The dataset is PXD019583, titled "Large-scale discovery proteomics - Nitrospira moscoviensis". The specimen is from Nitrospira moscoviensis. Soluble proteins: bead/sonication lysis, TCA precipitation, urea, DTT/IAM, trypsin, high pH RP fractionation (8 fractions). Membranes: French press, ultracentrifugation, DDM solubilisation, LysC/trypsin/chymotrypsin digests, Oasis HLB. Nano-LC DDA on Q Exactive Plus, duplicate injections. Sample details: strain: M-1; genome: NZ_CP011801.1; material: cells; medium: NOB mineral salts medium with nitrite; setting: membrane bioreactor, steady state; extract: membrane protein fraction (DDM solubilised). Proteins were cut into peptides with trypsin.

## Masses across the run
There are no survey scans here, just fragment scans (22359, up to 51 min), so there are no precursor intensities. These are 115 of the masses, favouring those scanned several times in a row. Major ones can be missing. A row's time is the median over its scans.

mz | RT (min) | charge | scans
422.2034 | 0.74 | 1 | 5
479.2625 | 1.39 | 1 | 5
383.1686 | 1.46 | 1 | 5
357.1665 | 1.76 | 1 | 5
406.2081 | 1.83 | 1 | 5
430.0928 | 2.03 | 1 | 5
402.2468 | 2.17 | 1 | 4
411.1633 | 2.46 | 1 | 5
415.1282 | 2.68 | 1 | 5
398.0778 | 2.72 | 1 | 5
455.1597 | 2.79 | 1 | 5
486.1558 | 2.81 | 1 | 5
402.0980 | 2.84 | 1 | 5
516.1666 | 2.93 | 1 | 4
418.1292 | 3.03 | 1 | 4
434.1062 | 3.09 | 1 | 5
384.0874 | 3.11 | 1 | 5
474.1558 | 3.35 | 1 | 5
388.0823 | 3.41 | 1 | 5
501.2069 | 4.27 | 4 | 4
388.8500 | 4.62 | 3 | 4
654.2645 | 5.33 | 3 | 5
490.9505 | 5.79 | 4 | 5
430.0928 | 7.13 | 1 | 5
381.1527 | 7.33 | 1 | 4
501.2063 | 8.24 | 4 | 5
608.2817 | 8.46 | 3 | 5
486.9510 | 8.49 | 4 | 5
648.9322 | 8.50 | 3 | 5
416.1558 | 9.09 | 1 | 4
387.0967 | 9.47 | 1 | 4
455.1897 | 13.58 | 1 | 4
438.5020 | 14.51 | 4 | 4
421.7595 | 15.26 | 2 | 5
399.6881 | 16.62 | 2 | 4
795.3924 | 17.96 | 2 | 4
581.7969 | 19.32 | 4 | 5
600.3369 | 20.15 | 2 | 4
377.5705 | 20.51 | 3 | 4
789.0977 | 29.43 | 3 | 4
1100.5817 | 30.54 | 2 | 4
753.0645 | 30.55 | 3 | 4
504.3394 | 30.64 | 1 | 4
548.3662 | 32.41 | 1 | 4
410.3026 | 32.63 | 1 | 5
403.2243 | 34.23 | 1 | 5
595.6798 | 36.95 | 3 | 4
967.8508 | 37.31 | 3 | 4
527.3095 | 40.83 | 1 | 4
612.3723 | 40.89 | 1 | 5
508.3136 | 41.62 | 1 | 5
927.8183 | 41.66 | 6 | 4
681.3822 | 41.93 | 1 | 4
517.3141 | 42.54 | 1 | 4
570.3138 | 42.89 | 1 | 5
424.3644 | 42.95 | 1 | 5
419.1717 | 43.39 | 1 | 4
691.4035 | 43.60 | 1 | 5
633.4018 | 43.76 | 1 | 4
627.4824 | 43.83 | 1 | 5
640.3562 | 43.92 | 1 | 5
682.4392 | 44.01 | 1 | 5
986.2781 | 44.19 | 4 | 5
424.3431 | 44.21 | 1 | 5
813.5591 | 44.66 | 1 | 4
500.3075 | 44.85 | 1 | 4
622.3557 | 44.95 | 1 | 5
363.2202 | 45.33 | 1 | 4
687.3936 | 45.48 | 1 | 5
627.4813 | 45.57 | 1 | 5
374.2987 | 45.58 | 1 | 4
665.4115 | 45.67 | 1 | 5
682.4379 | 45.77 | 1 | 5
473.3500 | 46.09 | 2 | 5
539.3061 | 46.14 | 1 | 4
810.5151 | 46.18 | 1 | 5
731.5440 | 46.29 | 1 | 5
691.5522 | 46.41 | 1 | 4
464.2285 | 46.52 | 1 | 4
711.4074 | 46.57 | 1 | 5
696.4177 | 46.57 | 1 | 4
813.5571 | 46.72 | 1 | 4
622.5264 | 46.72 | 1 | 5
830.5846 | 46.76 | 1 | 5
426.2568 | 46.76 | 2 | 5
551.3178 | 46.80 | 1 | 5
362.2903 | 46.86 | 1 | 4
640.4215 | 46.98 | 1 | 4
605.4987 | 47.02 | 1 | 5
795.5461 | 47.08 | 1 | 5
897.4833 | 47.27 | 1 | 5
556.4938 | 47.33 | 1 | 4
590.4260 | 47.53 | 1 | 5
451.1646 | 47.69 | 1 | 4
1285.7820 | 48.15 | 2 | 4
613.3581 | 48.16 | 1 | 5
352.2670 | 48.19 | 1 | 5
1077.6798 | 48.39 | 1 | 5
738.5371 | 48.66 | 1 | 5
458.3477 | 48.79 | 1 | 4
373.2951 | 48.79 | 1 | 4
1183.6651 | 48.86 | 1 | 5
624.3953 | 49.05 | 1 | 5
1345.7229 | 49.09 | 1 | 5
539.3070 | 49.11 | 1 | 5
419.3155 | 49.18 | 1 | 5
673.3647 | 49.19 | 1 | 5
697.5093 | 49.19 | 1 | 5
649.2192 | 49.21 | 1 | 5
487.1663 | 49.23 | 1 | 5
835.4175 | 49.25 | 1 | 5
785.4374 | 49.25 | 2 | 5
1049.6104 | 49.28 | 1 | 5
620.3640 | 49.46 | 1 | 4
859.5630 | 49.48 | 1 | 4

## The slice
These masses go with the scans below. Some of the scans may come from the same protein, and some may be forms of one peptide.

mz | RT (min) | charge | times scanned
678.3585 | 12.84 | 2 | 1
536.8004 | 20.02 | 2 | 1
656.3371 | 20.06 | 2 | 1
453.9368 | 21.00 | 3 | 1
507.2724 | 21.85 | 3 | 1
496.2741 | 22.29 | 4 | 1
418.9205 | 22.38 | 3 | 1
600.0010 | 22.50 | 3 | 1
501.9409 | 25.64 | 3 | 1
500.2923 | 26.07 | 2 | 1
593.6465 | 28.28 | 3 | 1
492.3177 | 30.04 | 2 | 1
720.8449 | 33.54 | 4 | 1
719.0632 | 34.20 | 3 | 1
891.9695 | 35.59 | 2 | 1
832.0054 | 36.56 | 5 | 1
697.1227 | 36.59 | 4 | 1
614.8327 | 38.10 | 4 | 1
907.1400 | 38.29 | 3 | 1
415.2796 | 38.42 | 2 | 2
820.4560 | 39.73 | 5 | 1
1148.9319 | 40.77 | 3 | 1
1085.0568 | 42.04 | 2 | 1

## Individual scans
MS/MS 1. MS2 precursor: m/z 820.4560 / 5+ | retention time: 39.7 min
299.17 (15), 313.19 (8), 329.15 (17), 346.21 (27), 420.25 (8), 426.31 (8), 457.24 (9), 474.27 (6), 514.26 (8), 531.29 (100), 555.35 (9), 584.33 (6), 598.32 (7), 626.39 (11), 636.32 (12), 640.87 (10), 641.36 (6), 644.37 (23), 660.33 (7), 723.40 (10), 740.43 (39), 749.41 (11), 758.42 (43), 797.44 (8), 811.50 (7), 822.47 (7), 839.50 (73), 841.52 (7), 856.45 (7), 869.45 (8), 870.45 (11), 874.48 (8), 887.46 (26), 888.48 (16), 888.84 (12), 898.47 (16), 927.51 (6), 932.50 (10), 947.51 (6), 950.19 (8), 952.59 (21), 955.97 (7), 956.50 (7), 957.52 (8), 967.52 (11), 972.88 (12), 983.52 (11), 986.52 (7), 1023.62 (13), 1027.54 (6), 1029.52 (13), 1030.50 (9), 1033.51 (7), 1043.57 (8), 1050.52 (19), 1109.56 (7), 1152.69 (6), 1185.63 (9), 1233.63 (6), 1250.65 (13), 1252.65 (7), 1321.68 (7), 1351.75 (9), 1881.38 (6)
ID: KLALEANVIAQEAQLGQLLSHLHANIASLYENLGQAQK picked at isotope +1, probability 0.85 or KLALEANVIAQEAQLGQLLSHLHAN[Deamidated]IASLYENLGQAQK, probability 0.05
Matched peaks under the best match:
| m/z | ion |
|---|---|
| 299.17 | int QLG |
| 313.19 | int IAQ |
| 329.15 | int AQE |
| 346.21 | y3 |
| 420.25 | b8 2+ |
| 426.31 | b4 |
| 457.24 | y4-NH3 |
| 474.27 | y4 |
| 514.26 | y5-NH3 |
| 531.29 | y5 |
| 555.35 | b5 |
| 626.39 | b6 |
| 640.87 | b12 2+ |
| 644.37 | y6 |
| 723.40 | b7-NH3 |
| 740.43 | b7 |
| 758.42 | y7 |
| 822.47 | b8-NH3 |
| 839.50 | b8 |
| 869.45 | y8-H2O |
| 870.45 | y8-NH3 |
| 887.46 | y8 |
| 952.59 | b9 |
| 1023.62 | b10 |
| 1033.51 | y9-NH3 |
| 1050.52 | y9 |
| 1233.63 | y11-NH3 |
| 1250.65 | y11 |
| 1321.68 | y12 |
| 1351.75 | b13 |

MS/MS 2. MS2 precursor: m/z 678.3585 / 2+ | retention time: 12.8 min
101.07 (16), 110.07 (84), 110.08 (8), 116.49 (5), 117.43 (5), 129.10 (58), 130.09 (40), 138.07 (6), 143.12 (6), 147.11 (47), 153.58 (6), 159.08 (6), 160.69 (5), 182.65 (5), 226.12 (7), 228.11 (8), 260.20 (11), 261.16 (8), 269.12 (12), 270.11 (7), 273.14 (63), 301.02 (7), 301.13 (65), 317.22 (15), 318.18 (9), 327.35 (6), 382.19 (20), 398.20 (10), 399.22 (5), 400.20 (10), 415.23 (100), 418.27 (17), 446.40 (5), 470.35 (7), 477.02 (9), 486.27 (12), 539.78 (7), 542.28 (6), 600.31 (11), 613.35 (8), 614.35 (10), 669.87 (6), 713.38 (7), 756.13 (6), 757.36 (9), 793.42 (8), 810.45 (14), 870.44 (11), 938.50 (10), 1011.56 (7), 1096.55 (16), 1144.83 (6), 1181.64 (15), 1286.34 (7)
ID: HYVTAANLAPGNK, probability 0.99
Matched peaks:
| m/z | ion |
|---|---|
| 110.07 | Imm-H |
| 129.10 | y1-H2O |
| 130.09 | y1-NH3 |
| 147.11 | y1 |
| 226.12 | int APG |
| 261.16 | y2 |
| 269.12 | int PGN |
| 273.14 | a2 |
| 301.13 | b2 |
| 318.18 | y3 |
| 382.19 | b3-H2O |
| 398.20 | y4-NH3 |
| 400.20 | b3 |
| 415.23 | y4 |
| 486.27 | y5 |
| 713.38 | y7 |
| 757.36 | b7 |
| 870.44 | b8 |
| 938.50 | y10-H2O |

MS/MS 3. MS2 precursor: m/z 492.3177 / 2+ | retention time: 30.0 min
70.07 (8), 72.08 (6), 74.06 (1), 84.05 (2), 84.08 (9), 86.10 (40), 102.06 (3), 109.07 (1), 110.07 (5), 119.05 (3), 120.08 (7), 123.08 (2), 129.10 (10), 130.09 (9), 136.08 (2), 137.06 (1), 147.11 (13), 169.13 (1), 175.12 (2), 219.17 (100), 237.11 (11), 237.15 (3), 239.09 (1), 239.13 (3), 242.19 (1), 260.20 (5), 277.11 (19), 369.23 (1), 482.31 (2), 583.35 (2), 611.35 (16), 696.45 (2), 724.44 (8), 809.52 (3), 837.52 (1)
ID: AALGLAGVAIK, probability 0.25
Matched peaks:
| m/z | ion |
|---|---|
| 72.08 | Imm-V |
| 84.08 | Imm-K-NH3 |
| 86.10 | Imm-L/I |
| 129.10 | y1-H2O |
| 130.09 | y1-NH3 |
| 147.11 | y1 |
| 242.19 | y2-H2O |
| 260.20 | y2 |
| 696.45 | a9 |
| 724.44 | b9 |
| 809.52 | a10 |
| 837.52 | b10 |

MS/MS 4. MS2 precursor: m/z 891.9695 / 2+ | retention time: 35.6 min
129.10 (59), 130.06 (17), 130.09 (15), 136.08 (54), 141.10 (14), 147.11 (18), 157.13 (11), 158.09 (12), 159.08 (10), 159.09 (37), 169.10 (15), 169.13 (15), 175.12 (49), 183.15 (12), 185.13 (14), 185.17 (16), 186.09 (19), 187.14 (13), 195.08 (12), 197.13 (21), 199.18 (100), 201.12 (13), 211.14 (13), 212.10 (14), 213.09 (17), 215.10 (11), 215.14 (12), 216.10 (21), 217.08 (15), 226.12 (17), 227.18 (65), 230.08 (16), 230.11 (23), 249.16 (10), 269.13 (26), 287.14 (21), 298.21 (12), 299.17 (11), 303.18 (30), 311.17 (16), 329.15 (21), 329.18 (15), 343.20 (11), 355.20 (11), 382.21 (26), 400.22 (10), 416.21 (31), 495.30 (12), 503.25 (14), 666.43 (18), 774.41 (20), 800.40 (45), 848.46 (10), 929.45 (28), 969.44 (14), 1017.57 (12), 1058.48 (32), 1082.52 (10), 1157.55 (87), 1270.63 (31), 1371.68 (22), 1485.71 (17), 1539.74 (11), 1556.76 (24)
ID: LLANTIVEEYRYELG, probability 0.99
Matched peaks:
| m/z | ion |
|---|---|
| 136.08 | Imm-Y |
| 199.18 | a2 |
| 227.18 | b2 |
| 269.13 | int ANT-H2O |
| 287.14 | int ANT |
| 298.21 | b3 |
| 299.17 | int LAN |
| 311.17 | int NTI-H2O |
| 329.18 | int NTI |
| 400.22 | int LANT |
| 495.30 | b5-H2O |
| 800.40 | y6 |
| 929.45 | y7 |
| 1058.48 | y8 |
| 1157.55 | y9 |
| 1270.63 | y10 |
| 1371.68 | y11 |
| 1485.71 | y12 |
| 1539.74 | y13-NH3 |
| 1556.76 | y13 |

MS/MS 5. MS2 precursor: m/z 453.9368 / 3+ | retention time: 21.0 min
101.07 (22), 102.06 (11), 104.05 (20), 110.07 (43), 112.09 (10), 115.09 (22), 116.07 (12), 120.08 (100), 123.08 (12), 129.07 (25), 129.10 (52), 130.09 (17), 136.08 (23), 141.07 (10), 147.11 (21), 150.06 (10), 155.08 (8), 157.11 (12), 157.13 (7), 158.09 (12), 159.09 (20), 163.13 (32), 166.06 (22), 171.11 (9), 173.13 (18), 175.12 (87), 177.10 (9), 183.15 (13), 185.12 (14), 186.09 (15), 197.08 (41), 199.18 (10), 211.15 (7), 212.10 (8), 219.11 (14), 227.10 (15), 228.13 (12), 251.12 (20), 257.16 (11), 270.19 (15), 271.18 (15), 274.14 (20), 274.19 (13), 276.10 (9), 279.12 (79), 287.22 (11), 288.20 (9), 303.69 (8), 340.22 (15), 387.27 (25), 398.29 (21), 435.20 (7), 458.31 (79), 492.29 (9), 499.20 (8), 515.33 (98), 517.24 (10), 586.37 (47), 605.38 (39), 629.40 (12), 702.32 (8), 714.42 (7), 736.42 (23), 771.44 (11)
ID: RLKPEMFALVR, probability 0.99
Matched peaks:
| m/z | ion |
|---|---|
| 102.06 | Imm-E |
| 104.05 | Imm-M |
| 112.09 | Imm-R-NH3 |
| 120.08 | Imm-F |
| 157.11 | y1-H2O |
| 158.09 | y1-NH3 |
| 175.12 | y1 |
| 257.16 | y2-NH3 |
| 270.19 | b2 |
| 274.19 | y2 |
| 303.69 | b5-H2O 2+ |
| 387.27 | y3 |
| 398.29 | b3 |
| 458.31 | y4 |
| 605.38 | y5 |
| 736.42 | y6 |
Probable second peptide in the scan: GAM[Oxidation]IGAAGGAAGGLLR/3 at m/z 453.58, with b2 129.07, b3 276.10, y2 288.20, y5 515.33, b6 517.24, y6 586.37, b9 702.32

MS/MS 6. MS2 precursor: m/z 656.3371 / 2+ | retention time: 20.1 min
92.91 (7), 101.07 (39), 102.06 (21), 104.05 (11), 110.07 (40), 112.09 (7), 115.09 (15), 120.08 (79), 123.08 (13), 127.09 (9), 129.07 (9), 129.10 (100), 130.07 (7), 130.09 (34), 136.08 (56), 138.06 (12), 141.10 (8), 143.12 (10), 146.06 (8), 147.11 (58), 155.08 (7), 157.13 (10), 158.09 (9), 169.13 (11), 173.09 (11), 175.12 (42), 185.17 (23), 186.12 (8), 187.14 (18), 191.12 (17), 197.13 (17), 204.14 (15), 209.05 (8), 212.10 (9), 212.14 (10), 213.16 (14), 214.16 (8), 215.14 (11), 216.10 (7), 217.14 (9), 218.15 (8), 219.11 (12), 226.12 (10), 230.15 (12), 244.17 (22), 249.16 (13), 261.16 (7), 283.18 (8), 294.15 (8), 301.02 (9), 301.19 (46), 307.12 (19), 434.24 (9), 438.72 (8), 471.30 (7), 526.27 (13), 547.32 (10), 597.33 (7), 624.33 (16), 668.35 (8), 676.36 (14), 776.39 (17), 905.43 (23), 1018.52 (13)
ID: IRDIYDELM[Oxidation]K, probability 0.90
Matched peaks:
| m/z | ion |
|---|---|
| 102.06 | Imm-E |
| 104.05 | Imm-M |
| 112.09 | Imm-R-NH3 |
| 129.10 | y1-H2O |
| 130.09 | y1-NH3 |
| 136.08 | Imm-Y |
| 147.11 | y1 |
| 230.15 | y2-CH4SO |
| 294.15 | y2 |
| 624.33 | precursor-CH4SO 2+ |
| 776.39 | b6 |
| 905.43 | b7 |
| 1018.52 | b8 |

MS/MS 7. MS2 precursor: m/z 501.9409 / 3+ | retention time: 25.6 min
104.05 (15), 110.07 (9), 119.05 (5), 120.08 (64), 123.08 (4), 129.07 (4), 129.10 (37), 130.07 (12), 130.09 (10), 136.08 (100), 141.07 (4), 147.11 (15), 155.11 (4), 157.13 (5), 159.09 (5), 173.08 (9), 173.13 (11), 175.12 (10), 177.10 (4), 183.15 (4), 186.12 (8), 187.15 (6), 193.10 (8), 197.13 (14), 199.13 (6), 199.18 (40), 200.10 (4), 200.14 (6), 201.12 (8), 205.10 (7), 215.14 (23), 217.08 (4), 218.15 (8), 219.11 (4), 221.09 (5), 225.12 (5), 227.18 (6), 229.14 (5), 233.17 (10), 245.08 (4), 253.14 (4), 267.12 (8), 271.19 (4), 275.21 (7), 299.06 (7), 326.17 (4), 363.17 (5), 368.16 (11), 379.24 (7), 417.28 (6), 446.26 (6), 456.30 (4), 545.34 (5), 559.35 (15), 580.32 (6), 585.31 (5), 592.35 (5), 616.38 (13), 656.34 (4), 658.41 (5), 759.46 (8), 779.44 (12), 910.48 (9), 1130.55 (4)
ID: LLFGYMYAQAAKK, probability 0.99
Matched peaks:
| m/z | ion |
|---|---|
| 104.05 | Imm-M |
| 120.08 | Imm-F |
| 129.10 | y1-H2O |
| 130.09 | y1-NH3 |
| 136.08 | Imm-Y |
| 147.11 | y1 |
| 177.10 | int FG-CO |
| 193.10 | int GY-CO |
| 199.18 | a2 |
| 200.10 | int AQ |
| 200.14 | int AK |
| 205.10 | int FG |
| 221.09 | int GY |
| 227.18 | b2 |
| 275.21 | y2 |
| 363.17 | int YAQ |
| 368.16 | int FGY |
| 417.28 | y4 |
| 545.34 | y5 |
| 616.38 | y6 |
| 779.44 | y7 |
| 910.48 | y8 |
| 1130.55 | y10 |

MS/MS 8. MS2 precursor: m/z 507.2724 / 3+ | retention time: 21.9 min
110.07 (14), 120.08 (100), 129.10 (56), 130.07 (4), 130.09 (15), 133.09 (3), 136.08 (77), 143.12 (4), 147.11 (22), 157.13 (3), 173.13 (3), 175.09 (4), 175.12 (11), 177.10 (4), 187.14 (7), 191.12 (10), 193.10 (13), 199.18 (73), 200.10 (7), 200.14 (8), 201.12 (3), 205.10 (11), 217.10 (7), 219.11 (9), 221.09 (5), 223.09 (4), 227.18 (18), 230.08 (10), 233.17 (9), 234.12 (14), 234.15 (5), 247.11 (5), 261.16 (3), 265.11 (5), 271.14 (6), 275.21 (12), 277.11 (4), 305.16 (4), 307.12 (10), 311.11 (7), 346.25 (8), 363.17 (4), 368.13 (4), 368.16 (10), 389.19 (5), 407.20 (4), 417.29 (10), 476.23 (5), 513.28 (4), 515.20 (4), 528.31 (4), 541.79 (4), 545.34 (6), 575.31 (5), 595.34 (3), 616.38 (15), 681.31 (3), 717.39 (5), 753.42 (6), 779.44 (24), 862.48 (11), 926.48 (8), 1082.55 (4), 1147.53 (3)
Compared with scan 7, this peptide measures about 15.99 Da heavier. Shared peaks include that scan's b2, y1, y2, y4, y5, y6 and y7. Moved by the same mass: that scan's y8 to 926.48.
ID: LLFGYM[Oxidation]YAQAAKK, probability 0.99
Matched peaks:
| m/z | ion |
|---|---|
| 120.08 | Imm-F |
| 129.10 | y1-H2O |
| 130.09 | y1-NH3 |
| 136.08 | Imm-Y |
| 147.11 | y1 |
| 177.10 | int FG-CO |
| 193.10 | int GY-CO |
| 199.18 | a2 |
| 200.10 | int AQ |
| 200.14 | int AK |
| 205.10 | int FG |
| 221.09 | int GY |
| 227.18 | b2 |
| 233.17 | int LF-CO |
| 261.16 | int LF |
| 271.14 | int AQA |
| 275.21 | y2 |
| 311.11 | int YM[Oxidation] |
| 346.25 | y3 |
| 363.17 | int YAQ |
| 368.13 | int GYM[Oxidation] |
| 417.29 | y4 |
| 515.20 | int FGYM[Oxidation] |
| 528.31 | y5-NH3 |
| 545.34 | y5 |
| 616.38 | y6 |
| 779.44 | y7 |
| 862.48 | y8-CH4SO |
| 926.48 | y8 |

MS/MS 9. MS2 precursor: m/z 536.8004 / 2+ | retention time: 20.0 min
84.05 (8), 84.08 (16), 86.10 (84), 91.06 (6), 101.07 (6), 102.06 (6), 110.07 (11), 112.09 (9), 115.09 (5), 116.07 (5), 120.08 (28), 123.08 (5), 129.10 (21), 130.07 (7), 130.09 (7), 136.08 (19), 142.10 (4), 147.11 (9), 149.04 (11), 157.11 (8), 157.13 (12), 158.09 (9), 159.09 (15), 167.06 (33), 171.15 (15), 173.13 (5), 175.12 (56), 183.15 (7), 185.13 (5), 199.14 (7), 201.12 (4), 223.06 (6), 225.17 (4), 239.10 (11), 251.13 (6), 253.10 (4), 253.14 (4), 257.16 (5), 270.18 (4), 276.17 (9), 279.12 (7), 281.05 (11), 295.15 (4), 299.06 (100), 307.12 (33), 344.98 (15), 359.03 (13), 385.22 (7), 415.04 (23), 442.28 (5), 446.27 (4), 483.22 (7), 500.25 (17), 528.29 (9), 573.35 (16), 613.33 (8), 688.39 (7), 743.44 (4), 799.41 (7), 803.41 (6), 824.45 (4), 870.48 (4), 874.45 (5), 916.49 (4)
ID: no confident match

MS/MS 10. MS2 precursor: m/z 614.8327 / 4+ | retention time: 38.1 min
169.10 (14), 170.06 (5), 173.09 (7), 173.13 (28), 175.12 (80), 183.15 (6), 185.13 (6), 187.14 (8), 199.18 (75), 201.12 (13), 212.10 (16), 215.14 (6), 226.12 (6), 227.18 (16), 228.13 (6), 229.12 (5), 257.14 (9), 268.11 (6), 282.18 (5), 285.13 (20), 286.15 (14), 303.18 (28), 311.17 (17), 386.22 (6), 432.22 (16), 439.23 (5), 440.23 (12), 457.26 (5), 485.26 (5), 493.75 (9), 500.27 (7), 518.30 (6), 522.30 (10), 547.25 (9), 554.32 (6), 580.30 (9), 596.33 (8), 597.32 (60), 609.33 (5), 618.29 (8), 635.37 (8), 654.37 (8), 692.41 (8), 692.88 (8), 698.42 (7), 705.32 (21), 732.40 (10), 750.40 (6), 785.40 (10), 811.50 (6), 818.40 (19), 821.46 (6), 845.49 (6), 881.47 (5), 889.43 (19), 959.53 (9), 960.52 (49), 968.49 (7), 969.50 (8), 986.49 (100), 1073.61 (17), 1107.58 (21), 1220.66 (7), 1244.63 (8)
ID: LLSLRDLFIDFHPALSADEQR, probability 0.99
Matched peaks:
| m/z | ion |
|---|---|
| 169.10 | int PA |
| 173.13 | int LS-CO |
| 175.12 | y1 |
| 185.13 | int AL |
| 199.18 | a2 |
| 201.12 | int LS |
| 227.18 | b2 |
| 229.12 | int DL |
| 257.14 | int FH-CO |
| 282.18 | int PAL |
| 285.13 | int FH |
| 286.15 | y2-NH3 |
| 303.18 | y2 |
| 432.22 | y3 |
| 493.75 | y9 2+ |
| 547.25 | y4 |
| 618.29 | y5 |
| 698.42 | b6 |
| 705.32 | y6 |
| 811.50 | b7 |
| 818.40 | y7 |
| 889.43 | y8 |
| 986.49 | y9 |

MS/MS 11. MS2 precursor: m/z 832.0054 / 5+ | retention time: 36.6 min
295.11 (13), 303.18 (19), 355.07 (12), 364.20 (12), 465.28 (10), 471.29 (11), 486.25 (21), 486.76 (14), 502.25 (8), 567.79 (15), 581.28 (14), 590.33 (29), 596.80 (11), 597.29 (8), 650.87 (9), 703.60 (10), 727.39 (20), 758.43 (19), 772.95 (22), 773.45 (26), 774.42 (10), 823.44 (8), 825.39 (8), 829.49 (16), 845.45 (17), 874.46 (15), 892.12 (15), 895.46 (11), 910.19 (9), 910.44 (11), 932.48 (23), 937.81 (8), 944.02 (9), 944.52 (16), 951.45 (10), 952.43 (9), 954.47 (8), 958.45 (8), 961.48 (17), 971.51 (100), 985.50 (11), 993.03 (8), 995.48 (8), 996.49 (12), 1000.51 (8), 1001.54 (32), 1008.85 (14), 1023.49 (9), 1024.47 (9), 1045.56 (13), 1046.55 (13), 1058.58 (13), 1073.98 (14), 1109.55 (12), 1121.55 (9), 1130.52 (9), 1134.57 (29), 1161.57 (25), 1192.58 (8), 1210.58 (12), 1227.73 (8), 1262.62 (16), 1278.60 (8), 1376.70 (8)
ID: LLFM[Oxidation]GGEIGQGREWAHDHSVEWDLLQYPFHSSLQR picked at isotope +1, probability 0.75 or LLFM[Oxidation]GGEIGQ[Deamidated]GREWAHDHSVEWDLLQYPFHSSLQR, probability 0.10
Matched peaks under the best match:
| m/z | ion |
|---|---|
| 303.18 | y2 |
| 364.20 | y6 2+ |
| 486.25 | y8 2+ |
| 567.79 | y9 2+ |
| 590.33 | y5 |
| 727.39 | y6 |
| 874.46 | y7 |
| 895.46 | y14 2+ |
| 951.45 | y15-NH3 2+ |
| 954.47 | y8-NH3 |
| 971.51 | y8 |
| 1000.51 | y16-H2O 2+ |
| 1121.55 | y18 2+ |
| 1134.57 | y9 |
| 1262.62 | y10 |

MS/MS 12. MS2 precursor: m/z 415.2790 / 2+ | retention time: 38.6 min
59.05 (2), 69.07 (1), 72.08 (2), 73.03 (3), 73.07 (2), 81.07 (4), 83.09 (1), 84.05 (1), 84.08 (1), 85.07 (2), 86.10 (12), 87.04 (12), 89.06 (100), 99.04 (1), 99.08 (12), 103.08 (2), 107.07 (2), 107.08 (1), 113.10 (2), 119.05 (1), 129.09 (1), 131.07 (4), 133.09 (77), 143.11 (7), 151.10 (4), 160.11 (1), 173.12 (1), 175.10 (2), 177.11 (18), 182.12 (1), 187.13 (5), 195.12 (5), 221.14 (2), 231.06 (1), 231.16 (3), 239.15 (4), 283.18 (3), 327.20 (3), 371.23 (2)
ID: no confident match

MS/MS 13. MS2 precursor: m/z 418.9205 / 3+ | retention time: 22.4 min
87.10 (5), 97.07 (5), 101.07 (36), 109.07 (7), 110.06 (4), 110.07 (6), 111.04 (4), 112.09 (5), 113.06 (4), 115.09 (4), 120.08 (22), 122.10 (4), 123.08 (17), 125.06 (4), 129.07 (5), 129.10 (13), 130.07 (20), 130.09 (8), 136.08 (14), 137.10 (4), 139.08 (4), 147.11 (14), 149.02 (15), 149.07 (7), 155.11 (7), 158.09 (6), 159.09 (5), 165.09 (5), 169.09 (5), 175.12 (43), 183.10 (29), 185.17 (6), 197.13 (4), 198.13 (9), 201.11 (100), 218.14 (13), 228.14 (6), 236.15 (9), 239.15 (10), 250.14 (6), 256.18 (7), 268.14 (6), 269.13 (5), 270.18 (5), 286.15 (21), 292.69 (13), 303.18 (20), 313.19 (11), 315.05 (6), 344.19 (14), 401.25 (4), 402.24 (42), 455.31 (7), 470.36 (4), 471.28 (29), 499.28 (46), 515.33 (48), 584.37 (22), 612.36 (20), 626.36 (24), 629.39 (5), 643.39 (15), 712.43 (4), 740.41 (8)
ID: VRGWIQLVQR, probability 0.99
Matched peaks:
| m/z | ion |
|---|---|
| 101.07 | Imm-Q |
| 112.09 | Imm-R-NH3 |
| 158.09 | y1-NH3 |
| 159.09 | Imm-W |
| 175.12 | y1 |
| 239.15 | b2-NH3 |
| 250.14 | b4 2+ |
| 256.18 | b2 |
| 286.15 | y2-NH3 |
| 303.18 | y2 |
| 313.19 | b3 |
| 402.24 | y3 |
| 471.28 | a4 |
| 499.28 | b4 |
| 515.33 | y4 |
| 584.37 | a5 |
| 612.36 | b5 |
| 626.36 | y5-NH3 |
| 643.39 | y5 |
| 712.43 | a6 |
| 740.41 | b6 |

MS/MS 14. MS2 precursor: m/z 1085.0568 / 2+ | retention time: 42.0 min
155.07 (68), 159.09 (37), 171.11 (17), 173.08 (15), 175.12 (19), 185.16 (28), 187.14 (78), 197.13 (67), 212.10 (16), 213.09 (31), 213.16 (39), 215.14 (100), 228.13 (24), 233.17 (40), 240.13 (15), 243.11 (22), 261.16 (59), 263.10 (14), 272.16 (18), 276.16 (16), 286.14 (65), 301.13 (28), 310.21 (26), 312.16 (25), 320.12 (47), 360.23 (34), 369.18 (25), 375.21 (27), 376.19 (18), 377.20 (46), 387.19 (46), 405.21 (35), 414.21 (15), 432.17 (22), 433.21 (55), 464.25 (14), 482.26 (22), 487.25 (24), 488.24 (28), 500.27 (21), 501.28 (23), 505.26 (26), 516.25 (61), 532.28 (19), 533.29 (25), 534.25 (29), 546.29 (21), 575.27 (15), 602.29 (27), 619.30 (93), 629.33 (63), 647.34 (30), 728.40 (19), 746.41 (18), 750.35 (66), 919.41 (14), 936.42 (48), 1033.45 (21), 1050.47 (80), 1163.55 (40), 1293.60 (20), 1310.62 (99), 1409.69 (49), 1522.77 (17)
ID: ITLGDFLVFINWMNQTEK, probability 0.99
Matched peaks:
| m/z | ion |
|---|---|
| 159.09 | Imm-W |
| 171.11 | int LG |
| 185.16 | int LV-CO |
| 187.14 | a2 |
| 197.13 | b2-H2O |
| 213.16 | int LV |
| 215.14 | b2 |
| 228.13 | int IN |
| 233.17 | int FL-CO |
| 243.11 | int NQ |
| 261.16 | int FL |
| 263.10 | int DF |
| 272.16 | int TLG |
| 276.16 | y2 |
| 286.14 | int LGD |
| 301.13 | int NW |
| 310.21 | b3-H2O |
| 320.12 | int GDF |
| 360.23 | int FLV |
| 376.19 | int DFL |
| 377.20 | y3 |
| 387.19 | int TLGD |
| 414.21 | int INW |
| 432.17 | int NWM |
| 433.21 | int LGDF |
| 482.26 | b5-H2O |
| 487.25 | y4-H2O |
| 488.24 | y4-NH3 |
| 500.27 | b5 |
| 505.26 | y4 |
| 619.30 | y5 |
| 629.33 | b6-H2O |
| 647.34 | b6 |
| 750.35 | y6 |
| 919.41 | y7-NH3 |
| 936.42 | y7 |
| 1033.45 | y8-NH3 |
| 1050.47 | y8 |
| 1163.55 | y9 |
| 1293.60 | y10-NH3 |
| 1310.62 | y10 |
| 1409.69 | y11 |
| 1522.77 | y12 |

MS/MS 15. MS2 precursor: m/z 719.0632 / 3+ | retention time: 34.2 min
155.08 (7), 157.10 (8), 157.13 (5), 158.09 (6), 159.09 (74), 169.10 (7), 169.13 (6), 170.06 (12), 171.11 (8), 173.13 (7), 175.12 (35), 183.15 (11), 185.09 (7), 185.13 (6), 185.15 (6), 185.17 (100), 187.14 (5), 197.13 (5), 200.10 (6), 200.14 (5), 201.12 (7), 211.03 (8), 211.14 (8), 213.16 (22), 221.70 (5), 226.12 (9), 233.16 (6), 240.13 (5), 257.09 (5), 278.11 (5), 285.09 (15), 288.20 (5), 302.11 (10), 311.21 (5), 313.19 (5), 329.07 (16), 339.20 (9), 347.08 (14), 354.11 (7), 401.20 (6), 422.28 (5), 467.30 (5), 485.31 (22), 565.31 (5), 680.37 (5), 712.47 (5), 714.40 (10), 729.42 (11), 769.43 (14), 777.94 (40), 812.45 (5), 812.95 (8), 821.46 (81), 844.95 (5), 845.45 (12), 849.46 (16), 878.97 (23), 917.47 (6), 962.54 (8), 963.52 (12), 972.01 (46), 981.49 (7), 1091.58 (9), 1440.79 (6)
ID: VIWDSPPLREIGLNYNIR, probability 0.99
Matched peaks:
| m/z | ion |
|---|---|
| 157.10 | int SP-CO |
| 158.09 | y1-NH3 |
| 159.09 | Imm-W |
| 171.11 | int IG |
| 175.12 | y1 |
| 183.15 | int PL-CO |
| 185.09 | int SP |
| 185.17 | a2 |
| 211.14 | int PL |
| 213.16 | b2 |
| 278.11 | int NY |
| 288.20 | y2 |
| 302.11 | int WD |
| 565.31 | y4 |
| 729.42 | y12 2+ |
| 769.43 | y13-NH3 2+ |
| 777.94 | y13 2+ |
| 812.45 | y14-H2O 2+ |
| 812.95 | y14-NH3 2+ |
| 821.46 | y14 2+ |
| 849.46 | y7 |
| 878.97 | y15 2+ |
| 962.54 | y8 |
| 972.01 | y16 2+ |
| 1091.58 | y9 |
| 1440.79 | y12-NH3 |

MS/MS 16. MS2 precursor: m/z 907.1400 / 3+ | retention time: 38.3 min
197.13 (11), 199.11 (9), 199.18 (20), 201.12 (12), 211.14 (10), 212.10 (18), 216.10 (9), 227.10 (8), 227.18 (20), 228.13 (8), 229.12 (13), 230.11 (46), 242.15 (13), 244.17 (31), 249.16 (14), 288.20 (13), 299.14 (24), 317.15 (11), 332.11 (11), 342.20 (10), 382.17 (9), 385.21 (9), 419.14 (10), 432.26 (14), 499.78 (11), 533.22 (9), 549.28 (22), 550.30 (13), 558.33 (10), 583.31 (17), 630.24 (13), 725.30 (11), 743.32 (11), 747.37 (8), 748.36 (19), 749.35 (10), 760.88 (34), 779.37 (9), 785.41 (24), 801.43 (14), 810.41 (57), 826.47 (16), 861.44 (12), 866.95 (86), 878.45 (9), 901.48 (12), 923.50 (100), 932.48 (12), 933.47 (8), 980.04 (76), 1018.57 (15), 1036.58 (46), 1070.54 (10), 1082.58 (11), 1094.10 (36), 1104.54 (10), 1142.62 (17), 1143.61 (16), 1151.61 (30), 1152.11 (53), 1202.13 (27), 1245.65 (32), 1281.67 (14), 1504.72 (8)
ID: TGASTDDLLLIVC[Carbamidomethyl]NFTPVPRPNYR, probability 0.99
Matched peaks:
| m/z | ion |
|---|---|
| 197.13 | int PV |
| 199.11 | int TP |
| 199.18 | int LL-CO |
| 201.12 | int DL-CO |
| 212.10 | b3-H2O |
| 216.10 | int GAS |
| 227.18 | int LL |
| 229.12 | int DL |
| 230.11 | b3 |
| 299.14 | b4-H2O |
| 317.15 | b4 |
| 332.11 | int TDD |
| 342.20 | int DLL |
| 419.14 | int STDD |
| 499.78 | y8 2+ |
| 533.22 | b6 |
| 549.28 | y4 |
| 550.30 | y9 2+ |
| 630.24 | b7-H2O |
| 743.32 | b8-H2O |
| 760.88 | y12 2+ |
| 785.41 | y6-NH3 |
| 810.41 | y13 2+ |
| 866.95 | y14 2+ |
| 923.50 | y15 2+ |
| 980.04 | y16 2+ |
| 1036.58 | y17 2+ |
| 1082.58 | b11-H2O |
| 1094.10 | y18 2+ |
| 1151.61 | y19 2+ |
| 1152.11 | y19 2+ isotope |
| 1202.13 | y20 2+ |
| 1245.65 | y21 2+ |

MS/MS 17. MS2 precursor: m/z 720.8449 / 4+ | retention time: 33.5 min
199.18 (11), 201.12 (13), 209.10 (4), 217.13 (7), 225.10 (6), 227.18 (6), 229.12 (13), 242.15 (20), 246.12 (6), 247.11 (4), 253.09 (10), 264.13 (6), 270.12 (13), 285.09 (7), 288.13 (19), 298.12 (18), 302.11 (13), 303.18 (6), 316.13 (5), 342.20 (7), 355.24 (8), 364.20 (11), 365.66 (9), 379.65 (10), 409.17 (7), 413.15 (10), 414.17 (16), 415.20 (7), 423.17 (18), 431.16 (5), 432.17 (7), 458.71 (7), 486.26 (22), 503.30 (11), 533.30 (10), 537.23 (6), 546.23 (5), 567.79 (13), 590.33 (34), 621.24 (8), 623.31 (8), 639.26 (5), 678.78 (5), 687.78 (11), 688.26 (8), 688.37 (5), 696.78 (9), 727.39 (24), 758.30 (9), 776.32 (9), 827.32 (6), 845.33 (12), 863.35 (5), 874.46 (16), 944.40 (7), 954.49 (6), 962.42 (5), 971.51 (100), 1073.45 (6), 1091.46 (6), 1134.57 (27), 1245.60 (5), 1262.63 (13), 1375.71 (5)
ID: EWAHDHSVEWDLLQYPFHSSLQR, probability 0.99
Matched peaks:
| m/z | ion |
|---|---|
| 199.18 | int LL-CO |
| 201.12 | int SL |
| 209.10 | int AH |
| 225.10 | int HS |
| 227.18 | int LL |
| 229.12 | int VE |
| 242.15 | int LQ |
| 253.09 | int HD |
| 288.13 | a2 |
| 298.12 | b2-H2O |
| 302.11 | int WD |
| 303.18 | y2 |
| 316.13 | b2 |
| 342.20 | int DLL |
| 355.24 | int LLQ |
| 364.20 | y6 2+ |
| 379.65 | b6-H2O 2+ |
| 413.15 | int EWD-H2O |
| 415.20 | int VEW |
| 423.17 | b7-H2O 2+ |
| 431.16 | int EWD |
| 432.17 | b7 2+ |
| 486.26 | y8 2+ |
| 503.30 | y4 |
| 537.23 | b9-H2O 2+ |
| 546.23 | b9 2+ |
| 567.79 | y9 2+ |
| 590.33 | y5 |
| 621.24 | b5-H2O |
| 623.31 | y10-NH3 2+ |
| 639.26 | b5 |
| 687.78 | b11-H2O 2+ |
| 688.37 | y11 2+ |
| 696.78 | b11 2+ |
| 727.39 | y6 |
| 758.30 | b6-H2O |
| 776.32 | b6 |
| 845.33 | b7-H2O |
| 863.35 | b7 |
| 874.46 | y7 |
| 944.40 | b8-H2O |
| 954.49 | y8-NH3 |
| 962.42 | b8 |
| 971.51 | y8 |
| 1073.45 | b9-H2O |
| 1091.46 | b9 |
| 1134.57 | y9 |
| 1245.60 | y10-NH3 |
| 1262.63 | y10 |
| 1375.71 | y11 |

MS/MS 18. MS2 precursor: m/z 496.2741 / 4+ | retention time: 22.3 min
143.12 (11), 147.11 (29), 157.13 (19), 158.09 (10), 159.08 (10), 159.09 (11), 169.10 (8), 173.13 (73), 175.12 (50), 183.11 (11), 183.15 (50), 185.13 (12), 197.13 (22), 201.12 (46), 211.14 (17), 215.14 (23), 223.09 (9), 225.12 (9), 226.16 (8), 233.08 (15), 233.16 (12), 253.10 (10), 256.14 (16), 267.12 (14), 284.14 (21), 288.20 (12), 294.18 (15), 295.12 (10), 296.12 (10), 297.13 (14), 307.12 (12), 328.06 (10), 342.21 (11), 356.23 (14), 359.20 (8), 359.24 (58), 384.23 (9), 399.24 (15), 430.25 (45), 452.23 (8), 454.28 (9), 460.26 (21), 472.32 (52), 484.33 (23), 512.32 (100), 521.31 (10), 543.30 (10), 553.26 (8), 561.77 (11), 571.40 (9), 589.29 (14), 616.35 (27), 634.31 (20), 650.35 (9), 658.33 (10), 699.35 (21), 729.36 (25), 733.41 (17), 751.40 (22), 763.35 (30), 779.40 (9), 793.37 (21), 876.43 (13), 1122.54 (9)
ID: EVEHRETATSIGTVLALR, probability 0.90
Matched peaks:
| m/z | ion |
|---|---|
| 158.09 | y1-NH3 |
| 175.12 | y1 |
| 201.12 | a2 |
| 288.20 | y2 |
| 342.21 | y3-NH3 |
| 356.23 | y7-H2O 2+ |
| 359.24 | y3 |
| 472.32 | y4 |
| 561.77 | b10-H2O 2+ |
| 571.40 | y5 |
Probable second peptide in the scan: KGGVGLPIEGM[Oxidation]PWK/3 at m/z 495.60, with y1 147.11, b5 399.24, y3 430.25, b6 512.32, y5 634.31, y6 763.35, y7 876.43

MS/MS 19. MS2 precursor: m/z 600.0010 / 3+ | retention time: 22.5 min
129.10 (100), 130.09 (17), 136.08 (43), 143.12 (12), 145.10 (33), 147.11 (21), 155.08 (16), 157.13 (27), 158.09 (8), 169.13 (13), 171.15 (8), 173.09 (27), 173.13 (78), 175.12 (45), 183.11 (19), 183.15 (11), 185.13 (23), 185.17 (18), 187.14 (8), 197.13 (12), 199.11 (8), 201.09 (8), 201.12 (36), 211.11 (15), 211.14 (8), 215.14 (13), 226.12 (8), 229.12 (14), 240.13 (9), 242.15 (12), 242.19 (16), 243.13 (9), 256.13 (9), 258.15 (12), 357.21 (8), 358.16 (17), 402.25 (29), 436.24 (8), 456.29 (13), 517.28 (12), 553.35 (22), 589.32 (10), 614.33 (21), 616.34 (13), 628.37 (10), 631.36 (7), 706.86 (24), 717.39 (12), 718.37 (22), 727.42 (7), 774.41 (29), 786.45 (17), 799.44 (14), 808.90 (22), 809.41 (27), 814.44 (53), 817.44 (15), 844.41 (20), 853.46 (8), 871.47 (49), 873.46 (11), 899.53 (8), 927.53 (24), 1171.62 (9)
ID: SITLRNELPGTVDQVR, probability 0.99
Matched peaks:
| m/z | ion |
|---|---|
| 158.09 | y1-NH3 |
| 173.13 | a2 |
| 175.12 | y1 |
| 183.11 | b2-H2O |
| 201.12 | b2 |
| 240.13 | int GTV-H2O |
| 256.13 | int PGT |
| 258.15 | int GTV |
| 402.25 | y3 |
| 436.24 | y8 2+ |
| 517.28 | y4 |
| 553.35 | b5-H2O |
| 614.33 | y11 2+ |
| 616.34 | y5 |
| 717.39 | y6 |
| 774.41 | y7 |
| 786.45 | a7 |
| 799.44 | y14 2+ |
| 814.44 | b7 |
| 853.46 | y8-H2O |
| 871.47 | y8 |
| 899.53 | a8 |
| 927.53 | b8 |

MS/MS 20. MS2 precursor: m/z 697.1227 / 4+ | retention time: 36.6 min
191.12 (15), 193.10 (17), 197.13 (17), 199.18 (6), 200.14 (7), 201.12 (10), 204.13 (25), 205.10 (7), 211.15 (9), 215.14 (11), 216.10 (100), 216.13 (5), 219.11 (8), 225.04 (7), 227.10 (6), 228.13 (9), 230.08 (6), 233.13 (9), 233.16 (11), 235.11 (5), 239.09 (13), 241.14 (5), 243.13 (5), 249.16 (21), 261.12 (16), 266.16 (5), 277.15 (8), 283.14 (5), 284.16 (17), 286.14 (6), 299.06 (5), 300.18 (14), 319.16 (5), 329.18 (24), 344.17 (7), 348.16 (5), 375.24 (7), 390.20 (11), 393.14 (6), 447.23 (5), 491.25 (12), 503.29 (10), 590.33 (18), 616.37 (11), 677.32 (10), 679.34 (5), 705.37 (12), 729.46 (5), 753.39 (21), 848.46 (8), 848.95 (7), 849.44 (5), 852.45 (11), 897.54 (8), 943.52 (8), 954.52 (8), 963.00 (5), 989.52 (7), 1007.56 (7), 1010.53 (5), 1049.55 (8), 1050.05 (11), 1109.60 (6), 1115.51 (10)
ID: TNIYPVPDLRNPFLGVHFTITADGK, probability 0.99
Matched peaks:
| m/z | ion |
|---|---|
| 204.13 | y2 |
| 216.10 | b2 |
| 319.16 | y3 |
| 329.18 | b3 |
| 390.20 | y4 |
| 491.25 | y5 |
| 705.37 | y7 |
| 852.45 | y8 |
| 943.52 | y17 2+ |
| 1049.55 | y19 2+ |
| 1050.05 | y19 2+ isotope |

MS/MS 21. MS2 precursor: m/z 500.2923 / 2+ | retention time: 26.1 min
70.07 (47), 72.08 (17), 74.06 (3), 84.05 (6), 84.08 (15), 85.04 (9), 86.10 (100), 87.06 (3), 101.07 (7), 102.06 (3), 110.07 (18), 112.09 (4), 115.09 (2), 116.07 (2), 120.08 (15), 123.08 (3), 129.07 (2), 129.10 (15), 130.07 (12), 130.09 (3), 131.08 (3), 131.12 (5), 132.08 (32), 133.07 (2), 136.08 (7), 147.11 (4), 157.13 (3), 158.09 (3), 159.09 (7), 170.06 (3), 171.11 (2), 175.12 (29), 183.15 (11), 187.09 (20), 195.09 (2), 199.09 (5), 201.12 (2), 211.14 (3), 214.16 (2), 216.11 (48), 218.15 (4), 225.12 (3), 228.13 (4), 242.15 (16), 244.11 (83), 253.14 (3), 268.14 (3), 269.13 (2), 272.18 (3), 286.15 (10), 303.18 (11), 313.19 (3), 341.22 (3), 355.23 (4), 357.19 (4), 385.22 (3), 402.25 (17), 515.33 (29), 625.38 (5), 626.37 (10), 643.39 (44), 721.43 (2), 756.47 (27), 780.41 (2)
Against scan 13, the neutral mass is about 255.17 Da lighter. Recurring here: that scan's y1, y2, y3, y4 and y5. Shifted by that mass: that scan's b4 to 244.11 (b2 here), b5 to 357.19 (b3 here).
ID: GWIQLVQR, probability 0.99
Matched peaks:
| m/z | ion |
|---|---|
| 72.08 | Imm-V |
| 84.05 | Imm-Q-NH3 |
| 86.10 | Imm-L/I |
| 101.07 | Imm-Q |
| 112.09 | Imm-R-NH3 |
| 158.09 | y1-NH3 |
| 159.09 | Imm-W |
| 175.12 | y1 |
| 214.16 | int IQ-CO |
| 216.11 | a2 |
| 228.13 | int VQ |
| 242.15 | int IQ |
| 244.11 | b2 |
| 286.15 | y2-NH3 |
| 303.18 | y2 |
| 341.22 | int QLV |
| 355.23 | int IQL |
| 357.19 | b3 |
| 385.22 | y3-NH3 |
| 402.25 | y3 |
| 515.33 | y4 |
| 626.37 | y5-NH3 |
| 643.39 | y5 |
| 756.47 | y6 |

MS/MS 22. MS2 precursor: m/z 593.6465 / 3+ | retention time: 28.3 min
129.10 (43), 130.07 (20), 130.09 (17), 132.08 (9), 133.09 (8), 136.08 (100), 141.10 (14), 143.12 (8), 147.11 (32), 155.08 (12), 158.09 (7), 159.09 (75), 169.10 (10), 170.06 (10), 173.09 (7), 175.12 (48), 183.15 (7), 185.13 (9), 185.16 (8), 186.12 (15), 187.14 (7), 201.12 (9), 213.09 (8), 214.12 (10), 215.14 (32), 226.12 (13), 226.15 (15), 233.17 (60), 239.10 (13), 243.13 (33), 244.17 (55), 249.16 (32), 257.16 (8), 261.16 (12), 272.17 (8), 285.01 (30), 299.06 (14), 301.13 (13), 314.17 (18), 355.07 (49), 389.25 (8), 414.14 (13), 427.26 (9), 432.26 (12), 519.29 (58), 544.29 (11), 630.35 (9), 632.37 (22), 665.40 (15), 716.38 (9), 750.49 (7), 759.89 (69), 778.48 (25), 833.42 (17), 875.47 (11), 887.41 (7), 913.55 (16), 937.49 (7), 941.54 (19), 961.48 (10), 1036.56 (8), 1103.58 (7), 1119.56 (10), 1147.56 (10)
ID: LFSGDREVGWISSAVR, probability 0.99
Matched peaks:
| m/z | ion |
|---|---|
| 158.09 | y1-NH3 |
| 159.09 | Imm-W |
| 175.12 | y1 |
| 233.17 | a2 |
| 257.16 | y2-NH3 |
| 261.16 | b2 |
| 432.26 | y4 |
| 519.29 | y5 |
| 630.35 | y11 2+ |
| 632.37 | y6 |
| 716.38 | y13 2+ |
| 759.89 | y14 2+ |
| 833.42 | y15 2+ |
| 875.47 | y8 |
| 961.48 | b9 |
| 1103.58 | y10 |
| 1119.56 | a10 |
| 1147.56 | b10 |

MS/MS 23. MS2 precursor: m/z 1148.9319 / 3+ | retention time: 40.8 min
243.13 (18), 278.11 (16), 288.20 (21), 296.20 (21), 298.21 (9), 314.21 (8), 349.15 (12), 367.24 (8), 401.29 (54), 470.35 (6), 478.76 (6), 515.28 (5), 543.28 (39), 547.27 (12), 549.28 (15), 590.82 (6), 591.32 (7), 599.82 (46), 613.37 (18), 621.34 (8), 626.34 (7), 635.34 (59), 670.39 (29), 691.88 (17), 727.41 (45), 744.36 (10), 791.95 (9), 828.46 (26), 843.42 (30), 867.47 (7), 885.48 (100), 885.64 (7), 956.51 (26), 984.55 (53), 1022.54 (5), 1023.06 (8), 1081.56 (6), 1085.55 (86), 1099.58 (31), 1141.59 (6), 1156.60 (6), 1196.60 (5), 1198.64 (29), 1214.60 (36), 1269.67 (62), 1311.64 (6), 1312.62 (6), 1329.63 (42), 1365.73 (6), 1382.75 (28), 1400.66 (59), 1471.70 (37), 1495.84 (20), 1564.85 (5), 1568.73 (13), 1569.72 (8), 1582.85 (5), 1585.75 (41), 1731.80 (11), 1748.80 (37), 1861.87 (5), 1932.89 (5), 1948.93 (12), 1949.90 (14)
ID: KGLSENDVLELALLSLYNAADDDVGTGGPDLIR picked at isotope +1, probability 0.99
Matched peaks:
| m/z | ion |
|---|---|
| 243.13 | int LE |
| 278.11 | int YN |
| 288.20 | y2 |
| 296.20 | int LLS-H2O |
| 298.21 | int LAL |
| 314.21 | int LLS |
| 349.15 | int YNA |
| 401.29 | y3 |
| 478.76 | b9 2+ |
| 515.28 | b5 |
| 543.28 | b10 2+ |
| 590.82 | b11-H2O 2+ |
| 591.32 | b11-NH3 2+ |
| 599.82 | b11 2+ |
| 613.37 | y5 |
| 626.34 | b12-H2O 2+ |
| 635.34 | b12 2+ |
| 670.39 | y6 |
| 691.88 | b13 2+ |
| 727.41 | y7 |
| 744.36 | b7 |
| 791.95 | b15 2+ |
| 828.46 | y8 |
| 843.42 | b8 |
| 867.47 | y9-H2O |
| 885.48 | y9 |
| 956.51 | b9 |
| 984.55 | y10 |
| 1022.54 | b19 2+ |
| 1081.56 | y11-H2O |
| 1085.55 | b10 |
| 1099.58 | y11 |
| 1196.60 | y12-H2O |
| 1198.64 | b11 |
| 1214.60 | y12 |
| 1269.67 | b12 |
| 1312.62 | y13-NH3 |
| 1329.63 | y13 |
| 1365.73 | b13-NH3 |
| 1382.75 | b13 |
| 1400.66 | y14 |
| 1471.70 | y15 |
| 1495.84 | b14 |
| 1564.85 | b15-H2O |
| 1568.73 | y16-NH3 |
| 1582.85 | b15 |
| 1585.75 | y16 |
| 1731.80 | y17-NH3 |
| 1748.80 | y17 |
| 1861.87 | y18 |
| 1948.93 | y19 |

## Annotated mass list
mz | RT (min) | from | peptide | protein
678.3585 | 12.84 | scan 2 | HYVTAANLAPGNK | Uncharacterized protein (A0A0K2GCT6)
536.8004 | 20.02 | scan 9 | unknown | -
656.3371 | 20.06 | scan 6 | IRDIYDELM[Oxidation]K | prcB
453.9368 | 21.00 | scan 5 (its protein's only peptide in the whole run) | RLKPEMFALVR | Putative Cation efflux system protein CzcB (A0A0K2GH59) (rests on one peptide)
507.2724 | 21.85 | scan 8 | LLFGYM[Oxidation]YAQAAKK | glgB
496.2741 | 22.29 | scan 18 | EVEHRETATSIGTVLALR | Putative RND efflux system, membrane fusion protein (A0A0K2G6B4)
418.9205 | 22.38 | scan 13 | VRGWIQLVQR | Uncharacterized protein (A0A0K2G7A8)
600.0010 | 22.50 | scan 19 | SITLRNELPGTVDQVR | Putative RND efflux system, membrane fusion protein (A0A0K2G6B4)
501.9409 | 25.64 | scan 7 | LLFGYMYAQAAKK | glgB
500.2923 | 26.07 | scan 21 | GWIQLVQR | Uncharacterized protein (A0A0K2G7A8)
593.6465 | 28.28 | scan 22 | LFSGDREVGWISSAVR | Putative Aminomethyltransferase, glycine cleavage system T protein (A0A0K2G8U3)
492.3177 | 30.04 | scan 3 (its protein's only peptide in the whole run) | AALGLAGVAIK (only a guess) | CHAT domain-containing protein (A0A0K2GEK9), if the peptide is right (rests on one peptide)
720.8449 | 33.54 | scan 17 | EWAHDHSVEWDLLQYPFHSSLQR | glgB
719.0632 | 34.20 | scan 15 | VIWDSPPLREIGLNYNIR | Uncharacterized protein (A0A0K2GCT6)
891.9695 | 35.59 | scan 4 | LLANTIVEEYRYELG | purS
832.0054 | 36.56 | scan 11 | LLFM[Oxidation]GGEIGQGREWAHDHSVEWDLLQYPFHSSLQR picked at isotope +1 (uncertain) | glgB
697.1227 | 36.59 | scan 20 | TNIYPVPDLRNPFLGVHFTITADGK | L-2-hydroxyglutarate oxidase (A0A0K2GFH2)
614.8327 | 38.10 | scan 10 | LLSLRDLFIDFHPALSADEQR | recG
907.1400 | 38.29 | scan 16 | TGASTDDLLLIVC[Carbamidomethyl]NFTPVPRPNYR | glgB
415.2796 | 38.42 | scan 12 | unknown | -
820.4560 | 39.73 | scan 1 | KLALEANVIAQEAQLGQLLSHLHANIASLYENLGQAQK picked at isotope +1 | Uncharacterized protein (A0A0K2G7A8)
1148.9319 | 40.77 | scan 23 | KGLSENDVLELALLSLYNAADDDVGTGGPDLIR picked at isotope +1 | prcB
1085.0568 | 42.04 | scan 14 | ITLGDFLVFINWMNQTEK | Uncharacterized protein (A0A0K2G7A8)

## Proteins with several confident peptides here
- Scans 1, 13, 14 and 21: 4 peptides of Uncharacterized protein (NITMOv2_0316, A0A0K2G7A8). These scans cover residues 17-34, 53-62 and 74-111 of its 125 residues.
- Scans 2 and 15: 2 peptides of Uncharacterized protein (NITMOv2_2263, A0A0K2GCT6). These scans cover residues 99-129 of its 142 residues.
- Scans 6 and 23: 2 peptides of Proteasome subunit beta (prcB, A0A0K2GG69). These scans cover residues 205-237 and 259-268 of its 275 residues.
- Scans 7, 8, 11, 16 and 17: 4 peptides of 1,4-alpha-glucan branching enzyme GlgB (glgB, A0A0K2GH17). These scans cover residues 469-516 and 559-582 of its 645 residues.
- Scans 18 and 19: 2 peptides of Putative RND efflux system, membrane fusion protein (NITMOv2_0021, A0A0K2G6B4). These scans cover residues 55-88 of its 375 residues.